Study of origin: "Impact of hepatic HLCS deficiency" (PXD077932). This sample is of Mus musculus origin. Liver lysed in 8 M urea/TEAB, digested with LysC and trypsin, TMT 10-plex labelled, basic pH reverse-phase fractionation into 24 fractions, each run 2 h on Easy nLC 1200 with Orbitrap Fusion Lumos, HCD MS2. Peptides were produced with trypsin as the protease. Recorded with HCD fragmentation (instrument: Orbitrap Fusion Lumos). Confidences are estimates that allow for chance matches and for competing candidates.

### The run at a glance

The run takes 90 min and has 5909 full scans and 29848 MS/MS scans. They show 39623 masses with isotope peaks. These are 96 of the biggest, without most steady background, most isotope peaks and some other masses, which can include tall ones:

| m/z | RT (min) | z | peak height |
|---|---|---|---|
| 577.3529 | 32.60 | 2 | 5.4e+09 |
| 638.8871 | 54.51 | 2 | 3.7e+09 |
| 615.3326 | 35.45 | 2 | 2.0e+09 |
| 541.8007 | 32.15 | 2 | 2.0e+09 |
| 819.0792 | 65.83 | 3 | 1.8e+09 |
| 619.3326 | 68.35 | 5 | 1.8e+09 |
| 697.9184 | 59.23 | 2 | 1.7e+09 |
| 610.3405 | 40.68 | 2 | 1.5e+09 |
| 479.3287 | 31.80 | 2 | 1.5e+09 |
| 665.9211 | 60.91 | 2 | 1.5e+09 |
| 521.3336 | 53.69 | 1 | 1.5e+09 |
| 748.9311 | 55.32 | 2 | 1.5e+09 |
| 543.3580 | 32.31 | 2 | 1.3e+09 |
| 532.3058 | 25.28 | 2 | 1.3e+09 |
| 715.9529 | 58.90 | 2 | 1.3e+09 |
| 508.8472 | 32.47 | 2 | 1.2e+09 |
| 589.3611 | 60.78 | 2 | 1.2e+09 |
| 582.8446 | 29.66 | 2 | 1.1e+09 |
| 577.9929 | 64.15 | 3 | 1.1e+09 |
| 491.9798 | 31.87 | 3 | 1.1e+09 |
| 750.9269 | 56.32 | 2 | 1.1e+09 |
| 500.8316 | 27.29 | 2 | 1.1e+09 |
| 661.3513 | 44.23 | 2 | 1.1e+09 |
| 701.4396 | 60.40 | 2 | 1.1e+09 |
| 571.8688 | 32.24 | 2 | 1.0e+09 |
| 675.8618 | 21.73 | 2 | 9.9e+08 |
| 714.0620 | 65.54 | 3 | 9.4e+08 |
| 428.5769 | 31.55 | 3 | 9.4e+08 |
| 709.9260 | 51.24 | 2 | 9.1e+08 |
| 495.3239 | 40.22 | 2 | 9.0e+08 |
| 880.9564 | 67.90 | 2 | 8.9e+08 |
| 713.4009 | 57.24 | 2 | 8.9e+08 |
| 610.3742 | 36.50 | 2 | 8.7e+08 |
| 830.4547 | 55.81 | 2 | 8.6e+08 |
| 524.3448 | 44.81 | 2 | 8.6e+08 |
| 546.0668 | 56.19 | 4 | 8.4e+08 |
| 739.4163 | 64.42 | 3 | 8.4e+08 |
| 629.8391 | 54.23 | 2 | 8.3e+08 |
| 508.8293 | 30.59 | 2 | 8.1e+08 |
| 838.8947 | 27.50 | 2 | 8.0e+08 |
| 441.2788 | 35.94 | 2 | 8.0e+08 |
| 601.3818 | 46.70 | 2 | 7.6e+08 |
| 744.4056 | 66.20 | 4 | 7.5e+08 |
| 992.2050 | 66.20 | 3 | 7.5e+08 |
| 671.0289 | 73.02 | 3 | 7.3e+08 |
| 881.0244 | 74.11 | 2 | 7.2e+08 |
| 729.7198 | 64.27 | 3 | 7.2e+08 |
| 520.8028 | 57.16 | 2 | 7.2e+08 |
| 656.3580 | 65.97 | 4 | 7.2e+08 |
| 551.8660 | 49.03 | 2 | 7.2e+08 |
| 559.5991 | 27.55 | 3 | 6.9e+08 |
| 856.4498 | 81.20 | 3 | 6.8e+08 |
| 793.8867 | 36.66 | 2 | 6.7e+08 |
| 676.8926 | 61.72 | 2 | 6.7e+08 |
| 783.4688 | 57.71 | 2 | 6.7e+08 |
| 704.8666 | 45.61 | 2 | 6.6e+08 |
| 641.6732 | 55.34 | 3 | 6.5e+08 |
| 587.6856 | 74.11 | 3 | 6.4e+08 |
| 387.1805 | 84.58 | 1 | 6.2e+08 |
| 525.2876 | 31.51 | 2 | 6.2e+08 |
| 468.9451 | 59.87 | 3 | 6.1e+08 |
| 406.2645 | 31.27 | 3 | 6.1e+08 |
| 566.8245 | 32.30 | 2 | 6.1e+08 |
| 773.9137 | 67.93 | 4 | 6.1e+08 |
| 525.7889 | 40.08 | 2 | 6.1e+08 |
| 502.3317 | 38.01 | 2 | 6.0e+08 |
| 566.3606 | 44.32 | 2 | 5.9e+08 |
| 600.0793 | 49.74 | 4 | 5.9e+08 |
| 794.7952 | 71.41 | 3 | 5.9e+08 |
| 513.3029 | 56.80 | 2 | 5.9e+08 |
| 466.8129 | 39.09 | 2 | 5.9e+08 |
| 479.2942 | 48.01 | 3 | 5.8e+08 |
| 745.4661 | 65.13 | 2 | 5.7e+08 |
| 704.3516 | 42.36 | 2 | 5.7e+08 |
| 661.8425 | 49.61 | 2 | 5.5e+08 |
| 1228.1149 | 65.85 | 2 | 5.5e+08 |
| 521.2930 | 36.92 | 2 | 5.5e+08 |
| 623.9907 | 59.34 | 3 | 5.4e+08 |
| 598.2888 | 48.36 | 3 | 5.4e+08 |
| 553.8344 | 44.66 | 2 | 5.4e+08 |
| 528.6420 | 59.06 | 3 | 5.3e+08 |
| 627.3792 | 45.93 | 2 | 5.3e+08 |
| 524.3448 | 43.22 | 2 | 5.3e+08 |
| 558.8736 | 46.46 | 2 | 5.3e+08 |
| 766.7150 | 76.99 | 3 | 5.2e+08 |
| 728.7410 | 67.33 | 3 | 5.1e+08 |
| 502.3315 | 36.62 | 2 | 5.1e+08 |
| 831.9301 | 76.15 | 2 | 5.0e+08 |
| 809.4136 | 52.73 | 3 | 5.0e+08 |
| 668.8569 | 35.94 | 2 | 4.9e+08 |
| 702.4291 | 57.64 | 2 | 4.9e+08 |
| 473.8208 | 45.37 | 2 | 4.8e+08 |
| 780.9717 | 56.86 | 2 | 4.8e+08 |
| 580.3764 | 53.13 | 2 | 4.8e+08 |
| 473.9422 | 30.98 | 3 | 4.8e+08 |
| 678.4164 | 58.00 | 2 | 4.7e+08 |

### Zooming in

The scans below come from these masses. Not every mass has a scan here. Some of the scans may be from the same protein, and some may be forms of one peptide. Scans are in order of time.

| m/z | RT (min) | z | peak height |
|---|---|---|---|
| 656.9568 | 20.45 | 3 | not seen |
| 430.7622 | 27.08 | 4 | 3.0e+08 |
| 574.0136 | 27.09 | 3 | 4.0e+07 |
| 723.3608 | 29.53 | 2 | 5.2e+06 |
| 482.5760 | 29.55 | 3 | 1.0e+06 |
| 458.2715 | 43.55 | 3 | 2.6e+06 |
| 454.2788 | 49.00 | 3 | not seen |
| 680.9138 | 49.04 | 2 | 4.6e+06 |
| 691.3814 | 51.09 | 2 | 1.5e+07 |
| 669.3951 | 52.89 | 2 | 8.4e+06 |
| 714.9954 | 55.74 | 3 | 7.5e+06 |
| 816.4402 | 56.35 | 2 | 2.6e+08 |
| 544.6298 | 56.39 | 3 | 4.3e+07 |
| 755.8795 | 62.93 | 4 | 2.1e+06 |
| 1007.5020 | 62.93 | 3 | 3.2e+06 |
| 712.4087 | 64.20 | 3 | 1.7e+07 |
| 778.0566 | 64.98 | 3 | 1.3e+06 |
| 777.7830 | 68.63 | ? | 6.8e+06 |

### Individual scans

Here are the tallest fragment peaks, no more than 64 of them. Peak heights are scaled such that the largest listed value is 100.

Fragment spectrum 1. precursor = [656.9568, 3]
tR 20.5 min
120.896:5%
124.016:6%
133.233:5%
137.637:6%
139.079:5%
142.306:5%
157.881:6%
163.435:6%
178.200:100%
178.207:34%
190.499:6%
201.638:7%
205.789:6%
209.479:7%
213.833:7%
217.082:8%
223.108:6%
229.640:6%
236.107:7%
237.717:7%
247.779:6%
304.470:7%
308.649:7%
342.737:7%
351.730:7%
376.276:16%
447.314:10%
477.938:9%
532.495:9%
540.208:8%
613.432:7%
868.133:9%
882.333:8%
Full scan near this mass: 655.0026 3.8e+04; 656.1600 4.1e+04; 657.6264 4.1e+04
Fragment assignments: none made
Best candidate: no confident match

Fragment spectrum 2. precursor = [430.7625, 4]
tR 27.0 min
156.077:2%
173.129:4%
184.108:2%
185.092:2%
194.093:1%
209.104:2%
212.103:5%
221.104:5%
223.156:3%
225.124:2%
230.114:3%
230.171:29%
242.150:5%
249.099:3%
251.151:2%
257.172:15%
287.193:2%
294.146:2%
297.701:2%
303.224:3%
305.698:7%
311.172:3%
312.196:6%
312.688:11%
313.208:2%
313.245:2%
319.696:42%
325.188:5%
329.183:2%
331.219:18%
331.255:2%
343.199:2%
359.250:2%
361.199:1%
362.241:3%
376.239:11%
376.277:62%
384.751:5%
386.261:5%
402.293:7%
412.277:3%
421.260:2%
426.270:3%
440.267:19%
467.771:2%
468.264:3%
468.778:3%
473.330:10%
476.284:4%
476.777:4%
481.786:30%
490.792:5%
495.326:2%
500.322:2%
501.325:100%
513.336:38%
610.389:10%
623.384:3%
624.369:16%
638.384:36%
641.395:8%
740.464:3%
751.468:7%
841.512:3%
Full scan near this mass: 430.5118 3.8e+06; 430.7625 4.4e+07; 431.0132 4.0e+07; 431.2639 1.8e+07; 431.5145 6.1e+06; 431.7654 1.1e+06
Fragment assignments: [(376.28, "y1 +K[TMT6plex]"), (513.34, "y2 +H"), (257.17, "y2^2"), (641.40, "y3 +Q"), (740.46, "y4 +V"), (841.51, "y5 +T"), (421.26, "y5^2"), (331.22, "b1 +[TMT6plex]-T"), (501.33, "b3 +VA"), (638.38, "b4 +H"), (319.70, "b4^2"), (751.47, "b5 +I"), (376.24, "b5^2"), (440.27, "b6^2 +Q"), (490.79, "b7^2 +T"), (359.25, "y1-NH3"), (495.33, "y2-H2O"), (623.38, "y3-H2O"), (624.37, "y3-NH3"), (312.69, "y3-NH3^2"), (476.28, "y6-H2O^2"), (476.78, "y6-NH3^2"), (412.28, "b2-H2O"), (481.79, "b7-H2O^2"), (303.22, "a1"), (402.29, "a2"), (473.33, "a3"), (610.39, "a4"), (209.10, "AH internal"), (212.10, "QT-H2O internal"), (223.16, "HI-CO internal"), (230.11, "QT internal"), (242.15, "IQ internal"), (251.15, "HI internal"), (311.17, "QTV-H2O internal"), (325.19, "IQT-H2O internal"), (329.18, "QTV internal"), (343.20, "IQT internal"), (230.17, "cleaved tag")]
Best candidate: [TMT6plex]-TVAHIQTVQHK[TMT6plex]
Estimated confidence: 99%
Source protein: Long-chain specific acyl-CoA dehydrogenase, mitochondrial (Acadl, P51174)

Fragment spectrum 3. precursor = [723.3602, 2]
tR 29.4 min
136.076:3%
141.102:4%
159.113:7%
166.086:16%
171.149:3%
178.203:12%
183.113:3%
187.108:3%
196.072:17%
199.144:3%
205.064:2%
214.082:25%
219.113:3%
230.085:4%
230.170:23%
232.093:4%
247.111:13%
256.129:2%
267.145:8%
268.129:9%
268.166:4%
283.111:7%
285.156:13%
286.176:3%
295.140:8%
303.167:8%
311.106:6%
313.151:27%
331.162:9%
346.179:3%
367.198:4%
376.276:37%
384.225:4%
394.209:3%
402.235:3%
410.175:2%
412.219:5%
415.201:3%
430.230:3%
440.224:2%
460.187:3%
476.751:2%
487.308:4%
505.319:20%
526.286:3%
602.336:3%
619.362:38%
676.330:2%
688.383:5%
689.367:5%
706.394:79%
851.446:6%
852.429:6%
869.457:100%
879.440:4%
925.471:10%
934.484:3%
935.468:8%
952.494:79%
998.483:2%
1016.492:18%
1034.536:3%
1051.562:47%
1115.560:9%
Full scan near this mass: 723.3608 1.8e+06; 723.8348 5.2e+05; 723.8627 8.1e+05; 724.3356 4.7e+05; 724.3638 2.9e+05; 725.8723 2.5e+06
Fragment assignments: [(376.28, "y1 +K[TMT6plex]"), (505.32, "y2 +E"), (619.36, "y3 +N"), (706.39, "y4 +S"), (869.46, "y5 +Y"), (1016.49, "y6 +M[Oxidation]"), (1115.56, "y7 +V"), (232.09, "b3 +GSS"), (331.16, "b4 +V"), (430.23, "b5 +V"), (487.31, "y2-H2O"), (602.34, "y3-NH3"), (688.38, "y4-H2O"), (689.37, "y4-NH3"), (851.45, "y5-H2O"), (852.43, "y5-NH3"), (952.49, "y6-CH4SO"), (998.48, "y6-H2O"), (1051.56, "y7-CH4SO"), (214.08, "b3-H2O"), (313.15, "b4-H2O"), (412.22, "b5-H2O"), (676.33, "b7-CH4SO"), (303.17, "a4"), (402.24, "a5"), (159.11, "SV-CO internal"), (171.15, "VV-CO internal"), (187.11, "SV internal"), (199.14, "VV internal"), (247.11, "VM[Oxidation] internal"), (268.17, "SVV-H2O internal"), (283.11, "M[Oxidation]Y-CO internal"), (286.18, "SVV internal"), (311.11, "M[Oxidation]Y internal"), (346.18, "VVM[Oxidation] internal"), (410.18, "VM[Oxidation]Y internal"), (136.08, "immonium Y"), (230.17, "cleaved tag")]
Best candidate: GSSVVM[Oxidation]YSNEK[TMT6plex]
Estimated confidence: 99%
Source protein: Sphingosine-1-phosphate lyase 1 (Sgpl1, Q8R0X7)

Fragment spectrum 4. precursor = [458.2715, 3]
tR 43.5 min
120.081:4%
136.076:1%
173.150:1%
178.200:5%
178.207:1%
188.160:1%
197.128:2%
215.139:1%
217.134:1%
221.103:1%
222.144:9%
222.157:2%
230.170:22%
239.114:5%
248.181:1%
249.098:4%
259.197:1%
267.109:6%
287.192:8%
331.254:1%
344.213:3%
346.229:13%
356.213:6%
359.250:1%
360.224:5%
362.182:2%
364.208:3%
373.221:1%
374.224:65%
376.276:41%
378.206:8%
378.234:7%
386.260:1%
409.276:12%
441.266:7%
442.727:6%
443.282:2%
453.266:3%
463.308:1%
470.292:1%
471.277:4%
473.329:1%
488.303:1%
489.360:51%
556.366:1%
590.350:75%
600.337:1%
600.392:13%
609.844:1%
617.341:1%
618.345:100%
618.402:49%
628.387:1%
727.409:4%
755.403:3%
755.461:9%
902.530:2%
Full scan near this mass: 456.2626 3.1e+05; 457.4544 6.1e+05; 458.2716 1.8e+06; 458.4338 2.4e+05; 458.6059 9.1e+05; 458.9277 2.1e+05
Fragment assignments: [(376.28, "y1 +K[TMT6plex]"), (489.36, "y2 +L"), (618.40, "y3 +E"), (755.46, "y4 +H"), (378.23, "y4^2"), (902.53, "y5 +F"), (287.19, "b1 +[TMT6plex]-G"), (374.22, "b2 +S"), (471.28, "b3 +P"), (618.35, "b4 +F"), (755.40, "b5 +H"), (378.21, "b5^2"), (442.73, "b6^2 +E"), (359.25, "y1-NH3"), (600.39, "y3-H2O"), (356.21, "b2-H2O"), (453.27, "b3-H2O"), (600.34, "b4-H2O"), (259.20, "a1"), (346.23, "a2"), (443.28, "a3"), (590.35, "a4"), (727.41, "a5"), (239.11, "HE-CO internal"), (249.10, "HE-H2O internal"), (267.11, "HE internal"), (120.08, "immonium F"), (230.17, "cleaved tag")]
Best candidate: [TMT6plex]-GSPFHELK[TMT6plex]
Estimated confidence: 99%
Source protein: Intermembrane lipid transfer protein VPS13C (Vps13c, Q8BX70)

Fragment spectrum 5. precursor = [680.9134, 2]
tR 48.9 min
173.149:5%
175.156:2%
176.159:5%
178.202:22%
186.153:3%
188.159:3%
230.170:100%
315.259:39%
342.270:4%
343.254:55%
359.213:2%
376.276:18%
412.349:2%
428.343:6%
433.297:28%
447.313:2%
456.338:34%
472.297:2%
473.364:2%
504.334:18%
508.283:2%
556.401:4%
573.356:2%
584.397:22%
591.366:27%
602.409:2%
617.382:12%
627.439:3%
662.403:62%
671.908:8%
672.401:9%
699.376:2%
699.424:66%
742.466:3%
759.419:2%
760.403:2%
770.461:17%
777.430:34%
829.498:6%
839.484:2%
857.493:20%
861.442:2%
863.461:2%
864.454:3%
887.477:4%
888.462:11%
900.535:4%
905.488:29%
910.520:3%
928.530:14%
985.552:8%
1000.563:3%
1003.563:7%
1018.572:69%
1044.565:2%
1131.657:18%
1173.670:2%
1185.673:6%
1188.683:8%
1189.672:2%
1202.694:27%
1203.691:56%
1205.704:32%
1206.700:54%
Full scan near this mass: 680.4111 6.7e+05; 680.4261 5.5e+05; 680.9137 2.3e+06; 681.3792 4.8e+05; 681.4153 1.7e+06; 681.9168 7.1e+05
Fragment assignments: [(376.28, "y1 +K[TMT6plex]"), (433.30, "y2 +G"), (504.33, "y3 +A"), (591.37, "y4 +S"), (662.40, "y5 +A"), (777.43, "y6 +D"), (905.49, "y7 +Q"), (1018.57, "y8 +L"), (343.25, "b1 +[TMT6plex]-I"), (456.34, "b2 +L"), (584.40, "b3 +Q"), (699.42, "b4 +D"), (770.46, "b5 +A"), (857.49, "b6 +S"), (928.53, "b7 +A"), (985.55, "b8 +G"), (573.36, "y4-H2O"), (759.42, "y6-H2O"), (760.40, "y6-NH3"), (887.48, "y7-H2O"), (888.46, "y7-NH3"), (1000.56, "y8-H2O"), (839.48, "b6-H2O"), (910.52, "b7-H2O"), (315.26, "a1"), (428.34, "a2"), (556.40, "a3"), (742.47, "a5"), (829.50, "a6"), (900.54, "a7"), (671.91, "precursor-H2O^2"), (672.40, "precursor-NH3^2"), (230.17, "cleaved tag")]
Best candidate: [TMT6plex]-ILQDASAGK[TMT6plex]
Estimated confidence: 99%
Source protein: Platelet-activating factor acetylhydrolase 2, cytoplasmic (Pafah2, Q8VDG7)

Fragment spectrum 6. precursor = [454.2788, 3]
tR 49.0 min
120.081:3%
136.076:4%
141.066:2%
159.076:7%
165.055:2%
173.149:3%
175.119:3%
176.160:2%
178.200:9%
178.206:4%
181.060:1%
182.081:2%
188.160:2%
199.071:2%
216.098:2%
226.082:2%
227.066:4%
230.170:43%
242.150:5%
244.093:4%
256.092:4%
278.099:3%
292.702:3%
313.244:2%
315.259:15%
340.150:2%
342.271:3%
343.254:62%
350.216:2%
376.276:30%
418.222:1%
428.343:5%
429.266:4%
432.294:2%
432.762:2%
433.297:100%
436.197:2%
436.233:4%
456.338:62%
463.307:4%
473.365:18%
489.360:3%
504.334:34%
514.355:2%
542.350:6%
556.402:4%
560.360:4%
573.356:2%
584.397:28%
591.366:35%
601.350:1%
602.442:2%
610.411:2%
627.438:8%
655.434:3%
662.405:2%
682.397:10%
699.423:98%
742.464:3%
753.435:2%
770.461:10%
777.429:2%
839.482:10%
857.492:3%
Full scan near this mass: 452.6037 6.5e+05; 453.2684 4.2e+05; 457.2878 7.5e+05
The same neutral mass as scan 5, at another charge and at about the same time. The peaks in common include that scan's b5, b6, y1, y2, y3, y4, y5 and y6.
Fragment assignments: [(376.28, "y1 +K[TMT6plex]"), (433.30, "y2 +G"), (504.33, "y3 +A"), (591.37, "y4 +S"), (662.41, "y5 +A"), (777.43, "y6 +D"), (343.25, "b1 +[TMT6plex]-I"), (456.34, "b2 +L"), (584.40, "b3 +Q"), (699.42, "b4 +D"), (770.46, "b5 +A"), (857.49, "b6 +S"), (573.36, "y4-H2O"), (682.40, "b4-NH3"), (753.44, "b5-NH3"), (839.48, "b6-H2O"), (315.26, "a1"), (428.34, "a2"), (556.40, "a3"), (742.46, "a5"), (141.07, "AS-H2O internal"), (159.08, "AS internal"), (216.10, "SAG internal"), (242.15, "LQ internal"), (244.09, "QD internal"), (230.17, "cleaved tag")]
Best candidate: [TMT6plex]-ILQDASAGK[TMT6plex]
Estimated confidence: 99%
Source protein: Platelet-activating factor acetylhydrolase 2, cytoplasmic (Pafah2, Q8VDG7)

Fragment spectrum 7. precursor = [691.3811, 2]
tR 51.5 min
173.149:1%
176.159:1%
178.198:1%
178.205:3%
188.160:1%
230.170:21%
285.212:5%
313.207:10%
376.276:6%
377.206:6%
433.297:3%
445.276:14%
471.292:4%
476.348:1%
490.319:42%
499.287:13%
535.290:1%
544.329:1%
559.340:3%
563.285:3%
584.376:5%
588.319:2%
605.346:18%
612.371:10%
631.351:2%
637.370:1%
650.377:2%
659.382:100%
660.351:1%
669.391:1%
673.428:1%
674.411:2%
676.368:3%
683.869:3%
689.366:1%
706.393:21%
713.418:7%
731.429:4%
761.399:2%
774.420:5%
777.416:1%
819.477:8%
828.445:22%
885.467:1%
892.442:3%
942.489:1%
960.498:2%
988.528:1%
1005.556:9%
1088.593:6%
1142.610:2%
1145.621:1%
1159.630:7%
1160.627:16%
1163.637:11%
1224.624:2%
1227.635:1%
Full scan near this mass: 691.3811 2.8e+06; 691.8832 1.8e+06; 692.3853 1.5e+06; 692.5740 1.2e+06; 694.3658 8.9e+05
Fragment assignments: [(376.28, "y1 +K[TMT6plex]"), (433.30, "y2 +G"), (490.32, "y3 +G"), (605.35, "y4 +N[Deamidated]"), (706.39, "y5 +T"), (819.48, "y6 +I"), (1005.56, "y7 +W"), (377.21, "b1 +[TMT6plex]-M[Oxidation]"), (563.29, "b2 +W"), (676.37, "b3 +I"), (777.42, "b4 +T"), (892.44, "b5 +N[Deamidated]"), (588.32, "y4-NH3"), (689.37, "y5-NH3"), (988.53, "y7-NH3"), (499.29, "b2-CH4SO"), (612.37, "b3-CH4SO"), (713.42, "b4-CH4SO"), (828.45, "b5-CH4SO"), (885.47, "b6-CH4SO"), (942.49, "b7-CH4SO"), (535.29, "a2"), (659.38, "precursor-CH4SO^2"), (230.17, "cleaved tag")]
Best candidate: [TMT6plex]-M[Oxidation]WITN[Deamidated]GGK[TMT6plex]
Estimated confidence: 99%
Source protein: Medium-chain specific acyl-CoA dehydrogenase, mitochondrial (Acadm, P45952)

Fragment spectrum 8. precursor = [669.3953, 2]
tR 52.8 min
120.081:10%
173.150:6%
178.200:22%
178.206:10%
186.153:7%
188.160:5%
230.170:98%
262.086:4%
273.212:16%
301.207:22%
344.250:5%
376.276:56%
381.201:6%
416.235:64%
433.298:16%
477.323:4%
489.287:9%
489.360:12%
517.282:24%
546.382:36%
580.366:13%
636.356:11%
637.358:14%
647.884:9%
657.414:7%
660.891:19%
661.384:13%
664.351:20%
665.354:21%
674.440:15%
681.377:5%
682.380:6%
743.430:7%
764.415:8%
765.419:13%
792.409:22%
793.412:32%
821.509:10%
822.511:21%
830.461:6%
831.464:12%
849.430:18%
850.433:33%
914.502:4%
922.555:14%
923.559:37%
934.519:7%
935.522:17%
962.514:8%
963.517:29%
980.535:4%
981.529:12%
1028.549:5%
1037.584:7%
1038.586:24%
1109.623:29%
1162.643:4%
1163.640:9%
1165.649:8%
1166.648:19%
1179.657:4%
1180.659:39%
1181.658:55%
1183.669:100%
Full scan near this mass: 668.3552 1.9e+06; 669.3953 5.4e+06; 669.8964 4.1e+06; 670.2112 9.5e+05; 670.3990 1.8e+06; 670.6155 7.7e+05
Fragment assignments: [(376.28, "y1 +K[TMT6plex]"), (489.36, "y2 +L"), (546.38, "y3 +G"), (674.44, "y4 +Q"), (821.51, "y5 +F"), (922.56, "y6 +T"), (1037.58, "y7 +D"), (301.21, "b1 +[TMT6plex]-A"), (416.24, "b2 +D"), (517.28, "b3 +T"), (664.35, "b4 +F"), (792.41, "b5 +Q"), (849.43, "b6 +G"), (962.51, "b7 +L"), (657.41, "y4-NH3"), (273.21, "a1"), (489.29, "a3"), (636.36, "a4"), (764.42, "a5"), (934.52, "a7"), (120.08, "immonium F"), (230.17, "cleaved tag")]
Best candidate: [TMT6plex]-ADTFQGLK[TMT6plex]
Estimated confidence: 99%
Source protein: Prolargin (Prelp, Q9JK53)

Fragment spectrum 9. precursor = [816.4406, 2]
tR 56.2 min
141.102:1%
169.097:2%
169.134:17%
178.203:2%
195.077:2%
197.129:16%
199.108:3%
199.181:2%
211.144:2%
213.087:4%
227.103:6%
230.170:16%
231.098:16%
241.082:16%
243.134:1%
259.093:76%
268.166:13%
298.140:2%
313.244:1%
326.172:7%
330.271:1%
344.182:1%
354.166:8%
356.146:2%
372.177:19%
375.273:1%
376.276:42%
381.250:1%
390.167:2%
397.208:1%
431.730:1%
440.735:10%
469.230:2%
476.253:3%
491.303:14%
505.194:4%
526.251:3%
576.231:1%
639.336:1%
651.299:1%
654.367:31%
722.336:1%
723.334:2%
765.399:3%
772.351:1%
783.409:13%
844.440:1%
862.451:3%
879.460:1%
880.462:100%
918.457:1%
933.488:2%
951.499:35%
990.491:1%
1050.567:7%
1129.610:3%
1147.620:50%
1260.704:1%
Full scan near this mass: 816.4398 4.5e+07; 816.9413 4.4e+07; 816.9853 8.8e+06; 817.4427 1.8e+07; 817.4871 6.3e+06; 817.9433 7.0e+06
Fragment assignments: [(376.28, "y1 +K[TMT6plex]"), (491.30, "y2 +D"), (654.37, "y3 +Y"), (783.41, "y4 +E"), (880.46, "y5 +P"), (951.50, "y6 +A"), (476.25, "y6^2"), (1050.57, "y7 +V"), (1147.62, "y8 +P"), (1260.70, "y9 +I"), (259.09, "b2 +EE"), (372.18, "b3 +I"), (765.40, "y4-H2O"), (862.45, "y5-H2O"), (933.49, "y6-H2O"), (1129.61, "y8-H2O"), (241.08, "b2-H2O"), (354.17, "b3-H2O"), (231.10, "a2"), (344.18, "a3"), (141.10, "AP-CO internal"), (169.10, "AP internal"), (169.13, "PV-CO internal"), (197.13, "PV internal"), (199.11, "PE-CO internal"), (211.14, "IP internal"), (227.10, "PE internal"), (243.13, "EI internal"), (268.17, "PVA internal"), (298.14, "APE internal"), (381.25, "IPVA internal"), (390.17, "PEY internal"), (397.21, "VAPE internal"), (505.19, "PEYD internal"), (230.17, "cleaved tag")]
Best candidate: EEIIPVAPEYDK[TMT6plex]
Estimated confidence: 99%
Source protein: Medium-chain specific acyl-CoA dehydrogenase, mitochondrial (Acadm, P45952)

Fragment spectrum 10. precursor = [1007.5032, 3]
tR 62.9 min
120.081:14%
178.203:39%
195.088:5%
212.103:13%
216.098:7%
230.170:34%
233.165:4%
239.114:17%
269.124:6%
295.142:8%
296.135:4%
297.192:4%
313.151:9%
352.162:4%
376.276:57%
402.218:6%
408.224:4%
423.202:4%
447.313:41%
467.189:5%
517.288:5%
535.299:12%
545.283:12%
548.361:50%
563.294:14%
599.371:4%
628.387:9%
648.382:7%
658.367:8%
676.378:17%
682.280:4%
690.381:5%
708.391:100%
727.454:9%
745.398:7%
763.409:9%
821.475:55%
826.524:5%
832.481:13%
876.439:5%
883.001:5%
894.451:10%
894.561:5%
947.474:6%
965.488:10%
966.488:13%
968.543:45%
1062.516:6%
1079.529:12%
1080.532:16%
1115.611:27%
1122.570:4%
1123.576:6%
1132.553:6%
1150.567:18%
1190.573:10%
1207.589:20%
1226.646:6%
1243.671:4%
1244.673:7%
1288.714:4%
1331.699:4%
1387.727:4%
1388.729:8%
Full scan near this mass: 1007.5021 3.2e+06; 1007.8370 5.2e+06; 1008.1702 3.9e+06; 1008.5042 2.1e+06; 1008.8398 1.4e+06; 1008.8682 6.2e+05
Fragment assignments: [(376.28, "y1 +K[TMT6plex]"), (447.31, "y2 +A"), (548.36, "y3 +T"), (708.39, "y4 +C[Carbamidomethyl]"), (821.48, "y5 +I"), (968.54, "y6 +F"), (1115.61, "y7 +F"), (1243.67, "y8 +Q"), (1387.73, "y10 +GS"), (239.11, "b2 +HT"), (296.14, "b3 +G"), (563.29, "b6 +PGI"), (676.38, "b7 +L"), (763.41, "b8 +S"), (894.45, "b9 +M"), (965.49, "b10 +A"), (1079.53, "b11 +N"), (1150.57, "b12 +A"), (1207.59, "b13 +G"), (690.38, "y4-H2O"), (1226.65, "y8-NH3"), (545.28, "b6-H2O"), (658.37, "b7-H2O"), (745.40, "b8-H2O"), (876.44, "b9-H2O"), (947.47, "b10-H2O"), (1132.55, "b12-H2O"), (535.30, "a6"), (648.38, "a7"), (1122.57, "a12"), (212.10, "PN internal"), (216.10, "NT internal"), (269.12, "GPN internal"), (295.14, "FF internal"), (313.15, "PNT internal"), (423.20, "QFF internal"), (120.08, "immonium F"), (230.17, "cleaved tag")]
Best candidate: HTGPGILSMANAGPNTNGSQFFIC[Carbamidomethyl]TAK[TMT6plex]
Estimated confidence: 99%
Source protein: Peptidyl-prolyl cis-trans isomerase A (Ppia, P17742)

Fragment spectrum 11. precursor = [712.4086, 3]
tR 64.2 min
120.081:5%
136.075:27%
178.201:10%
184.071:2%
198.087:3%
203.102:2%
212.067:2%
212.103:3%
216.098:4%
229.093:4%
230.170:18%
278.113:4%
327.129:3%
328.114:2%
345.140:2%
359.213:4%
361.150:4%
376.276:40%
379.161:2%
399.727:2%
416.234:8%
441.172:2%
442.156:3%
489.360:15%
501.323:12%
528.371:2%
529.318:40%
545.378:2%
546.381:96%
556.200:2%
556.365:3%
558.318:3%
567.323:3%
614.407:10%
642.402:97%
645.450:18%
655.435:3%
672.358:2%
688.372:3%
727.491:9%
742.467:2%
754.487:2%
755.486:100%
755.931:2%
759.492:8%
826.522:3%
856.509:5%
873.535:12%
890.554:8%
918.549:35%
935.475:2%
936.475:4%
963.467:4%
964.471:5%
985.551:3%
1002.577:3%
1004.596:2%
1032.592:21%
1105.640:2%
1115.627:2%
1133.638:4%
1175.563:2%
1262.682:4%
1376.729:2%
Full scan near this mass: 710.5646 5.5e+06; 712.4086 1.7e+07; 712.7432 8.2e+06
Fragment assignments: [(376.28, "y1 +K[TMT6plex]"), (489.36, "y2 +L"), (546.38, "y3 +G"), (645.45, "y4 +V"), (759.49, "y5 +N"), (873.54, "y6 +N"), (1002.58, "y7 +E"), (359.21, "b1 +[TMT6plex]-E"), (416.23, "b2 +G"), (529.32, "b3 +L"), (642.40, "b4 +L"), (755.49, "b5 +L"), (918.55, "b6 +Y"), (1032.59, "b7 +N"), (1133.64, "b8 +T"), (1262.68, "b9 +E"), (1376.73, "b10 +N"), (528.37, "y3-H2O"), (742.47, "y5-NH3"), (856.51, "y6-NH3"), (985.55, "y7-NH3"), (1115.63, "b8-H2O"), (501.32, "a3"), (614.41, "a4"), (727.49, "a5"), (890.55, "a6"), (1004.60, "a7"), (1105.64, "a8"), (198.09, "NT-H2O internal"), (216.10, "NT internal"), (229.09, "NN internal"), (278.11, "YN internal"), (327.13, "NTE-H2O internal"), (345.14, "NTE internal"), (361.15, "YNT-H2O internal"), (379.16, "YNT internal"), (136.08, "immonium Y"), (230.17, "cleaved tag")]
Best candidate: [TMT6plex]-EGLLLYNTENNVGLK[TMT6plex]
Estimated confidence: 99%
Source protein: Tetraspanin-9 (Tspan9, Q8BJU2)

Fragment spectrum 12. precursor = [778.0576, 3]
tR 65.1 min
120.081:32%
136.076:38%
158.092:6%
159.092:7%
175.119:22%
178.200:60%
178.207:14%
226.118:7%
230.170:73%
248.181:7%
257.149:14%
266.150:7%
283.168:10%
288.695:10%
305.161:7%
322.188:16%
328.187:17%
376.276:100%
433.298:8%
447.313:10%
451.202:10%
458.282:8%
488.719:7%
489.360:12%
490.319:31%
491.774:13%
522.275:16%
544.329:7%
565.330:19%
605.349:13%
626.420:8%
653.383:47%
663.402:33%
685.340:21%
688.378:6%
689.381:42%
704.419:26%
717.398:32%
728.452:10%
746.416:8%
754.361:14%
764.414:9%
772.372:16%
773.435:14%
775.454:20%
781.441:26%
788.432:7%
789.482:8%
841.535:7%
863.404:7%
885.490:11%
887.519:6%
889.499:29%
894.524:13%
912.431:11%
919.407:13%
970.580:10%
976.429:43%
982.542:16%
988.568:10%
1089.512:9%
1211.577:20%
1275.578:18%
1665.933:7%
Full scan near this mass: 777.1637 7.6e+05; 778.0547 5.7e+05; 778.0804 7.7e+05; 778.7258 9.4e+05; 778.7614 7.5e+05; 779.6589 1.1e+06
Fragment assignments: [(376.28, "y1 +K[TMT6plex]"), (490.32, "y2 +N"), (653.38, "y3 +Y"), (781.44, "y4 +Q"), (894.52, "y5 +L"), (522.28, "b2 +[TMT6plex]-YE"), (685.34, "b3 +Y"), (772.37, "b4 +S"), (919.41, "b5 +M[Oxidation]"), (976.43, "b6 +G"), (1089.51, "b7 +L"), (1275.58, "b9 +AD"), (764.41, "y4-NH3"), (754.36, "b4-H2O"), (912.43, "b6-CH4SO"), (1211.58, "b9-CH4SO"), (136.08, "immonium Y"), (230.17, "cleaved tag")]
Best candidate: [TMT6plex]-YEYSM[Oxidation]GLADYLQYNK[TMT6plex]
Estimated confidence: 99%
Source protein: Platelet-activating factor acetylhydrolase 2, cytoplasmic (Pafah2, Q8VDG7)

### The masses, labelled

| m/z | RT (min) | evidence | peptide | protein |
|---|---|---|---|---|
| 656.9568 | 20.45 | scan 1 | unknown | - |
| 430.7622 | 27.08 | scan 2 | [TMT6plex]-TVAHIQTVQHK[TMT6plex] | Acadl |
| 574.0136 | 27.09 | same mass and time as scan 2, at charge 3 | [TMT6plex]-TVAHIQTVQHK[TMT6plex] | Acadl |
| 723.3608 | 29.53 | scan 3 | GSSVVM[Oxidation]YSNEK[TMT6plex] | Sgpl1 |
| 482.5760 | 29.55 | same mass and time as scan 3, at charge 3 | GSSVVM[Oxidation]YSNEK[TMT6plex] | Sgpl1 |
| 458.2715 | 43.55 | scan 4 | [TMT6plex]-GSPFHELK[TMT6plex] | Vps13c |
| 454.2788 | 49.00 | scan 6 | [TMT6plex]-ILQDASAGK[TMT6plex] | Pafah2 |
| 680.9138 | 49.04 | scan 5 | [TMT6plex]-ILQDASAGK[TMT6plex] | Pafah2 |
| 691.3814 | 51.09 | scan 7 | [TMT6plex]-M[Oxidation]WITN[Deamidated]GGK[TMT6plex] | Acadm |
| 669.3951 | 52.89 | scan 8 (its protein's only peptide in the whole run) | [TMT6plex]-ADTFQGLK[TMT6plex] | Prelp (rests on one peptide) |
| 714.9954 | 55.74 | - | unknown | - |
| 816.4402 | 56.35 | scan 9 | EEIIPVAPEYDK[TMT6plex] | Acadm |
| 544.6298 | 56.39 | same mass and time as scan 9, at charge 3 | EEIIPVAPEYDK[TMT6plex] | Acadm |
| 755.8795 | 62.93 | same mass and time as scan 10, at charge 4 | HTGPGILSMANAGPNTNGSQFFIC[Carbamidomethyl]TAK[TMT6plex] | Ppia |
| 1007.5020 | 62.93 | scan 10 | HTGPGILSMANAGPNTNGSQFFIC[Carbamidomethyl]TAK[TMT6plex] | Ppia |
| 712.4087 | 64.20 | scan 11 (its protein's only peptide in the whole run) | [TMT6plex]-EGLLLYNTENNVGLK[TMT6plex] | Tspan9 (rests on one peptide) |
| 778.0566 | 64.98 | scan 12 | [TMT6plex]-YEYSM[Oxidation]GLADYLQYNK[TMT6plex] | Pafah2 |
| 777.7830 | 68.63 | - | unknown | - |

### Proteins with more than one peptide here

- Scans 5, 6 and 12: 2 peptides of Platelet-activating factor acetylhydrolase 2, cytoplasmic (Pafah2, Q8VDG7). These scans cover residues 55-69 and 196-204 of its 390 residues.
- Scans 7 and 9: 2 peptides of Medium-chain specific acyl-CoA dehydrogenase, mitochondrial (Acadm, P45952). These scans cover residues 58-69 and 190-197 of its 421 residues.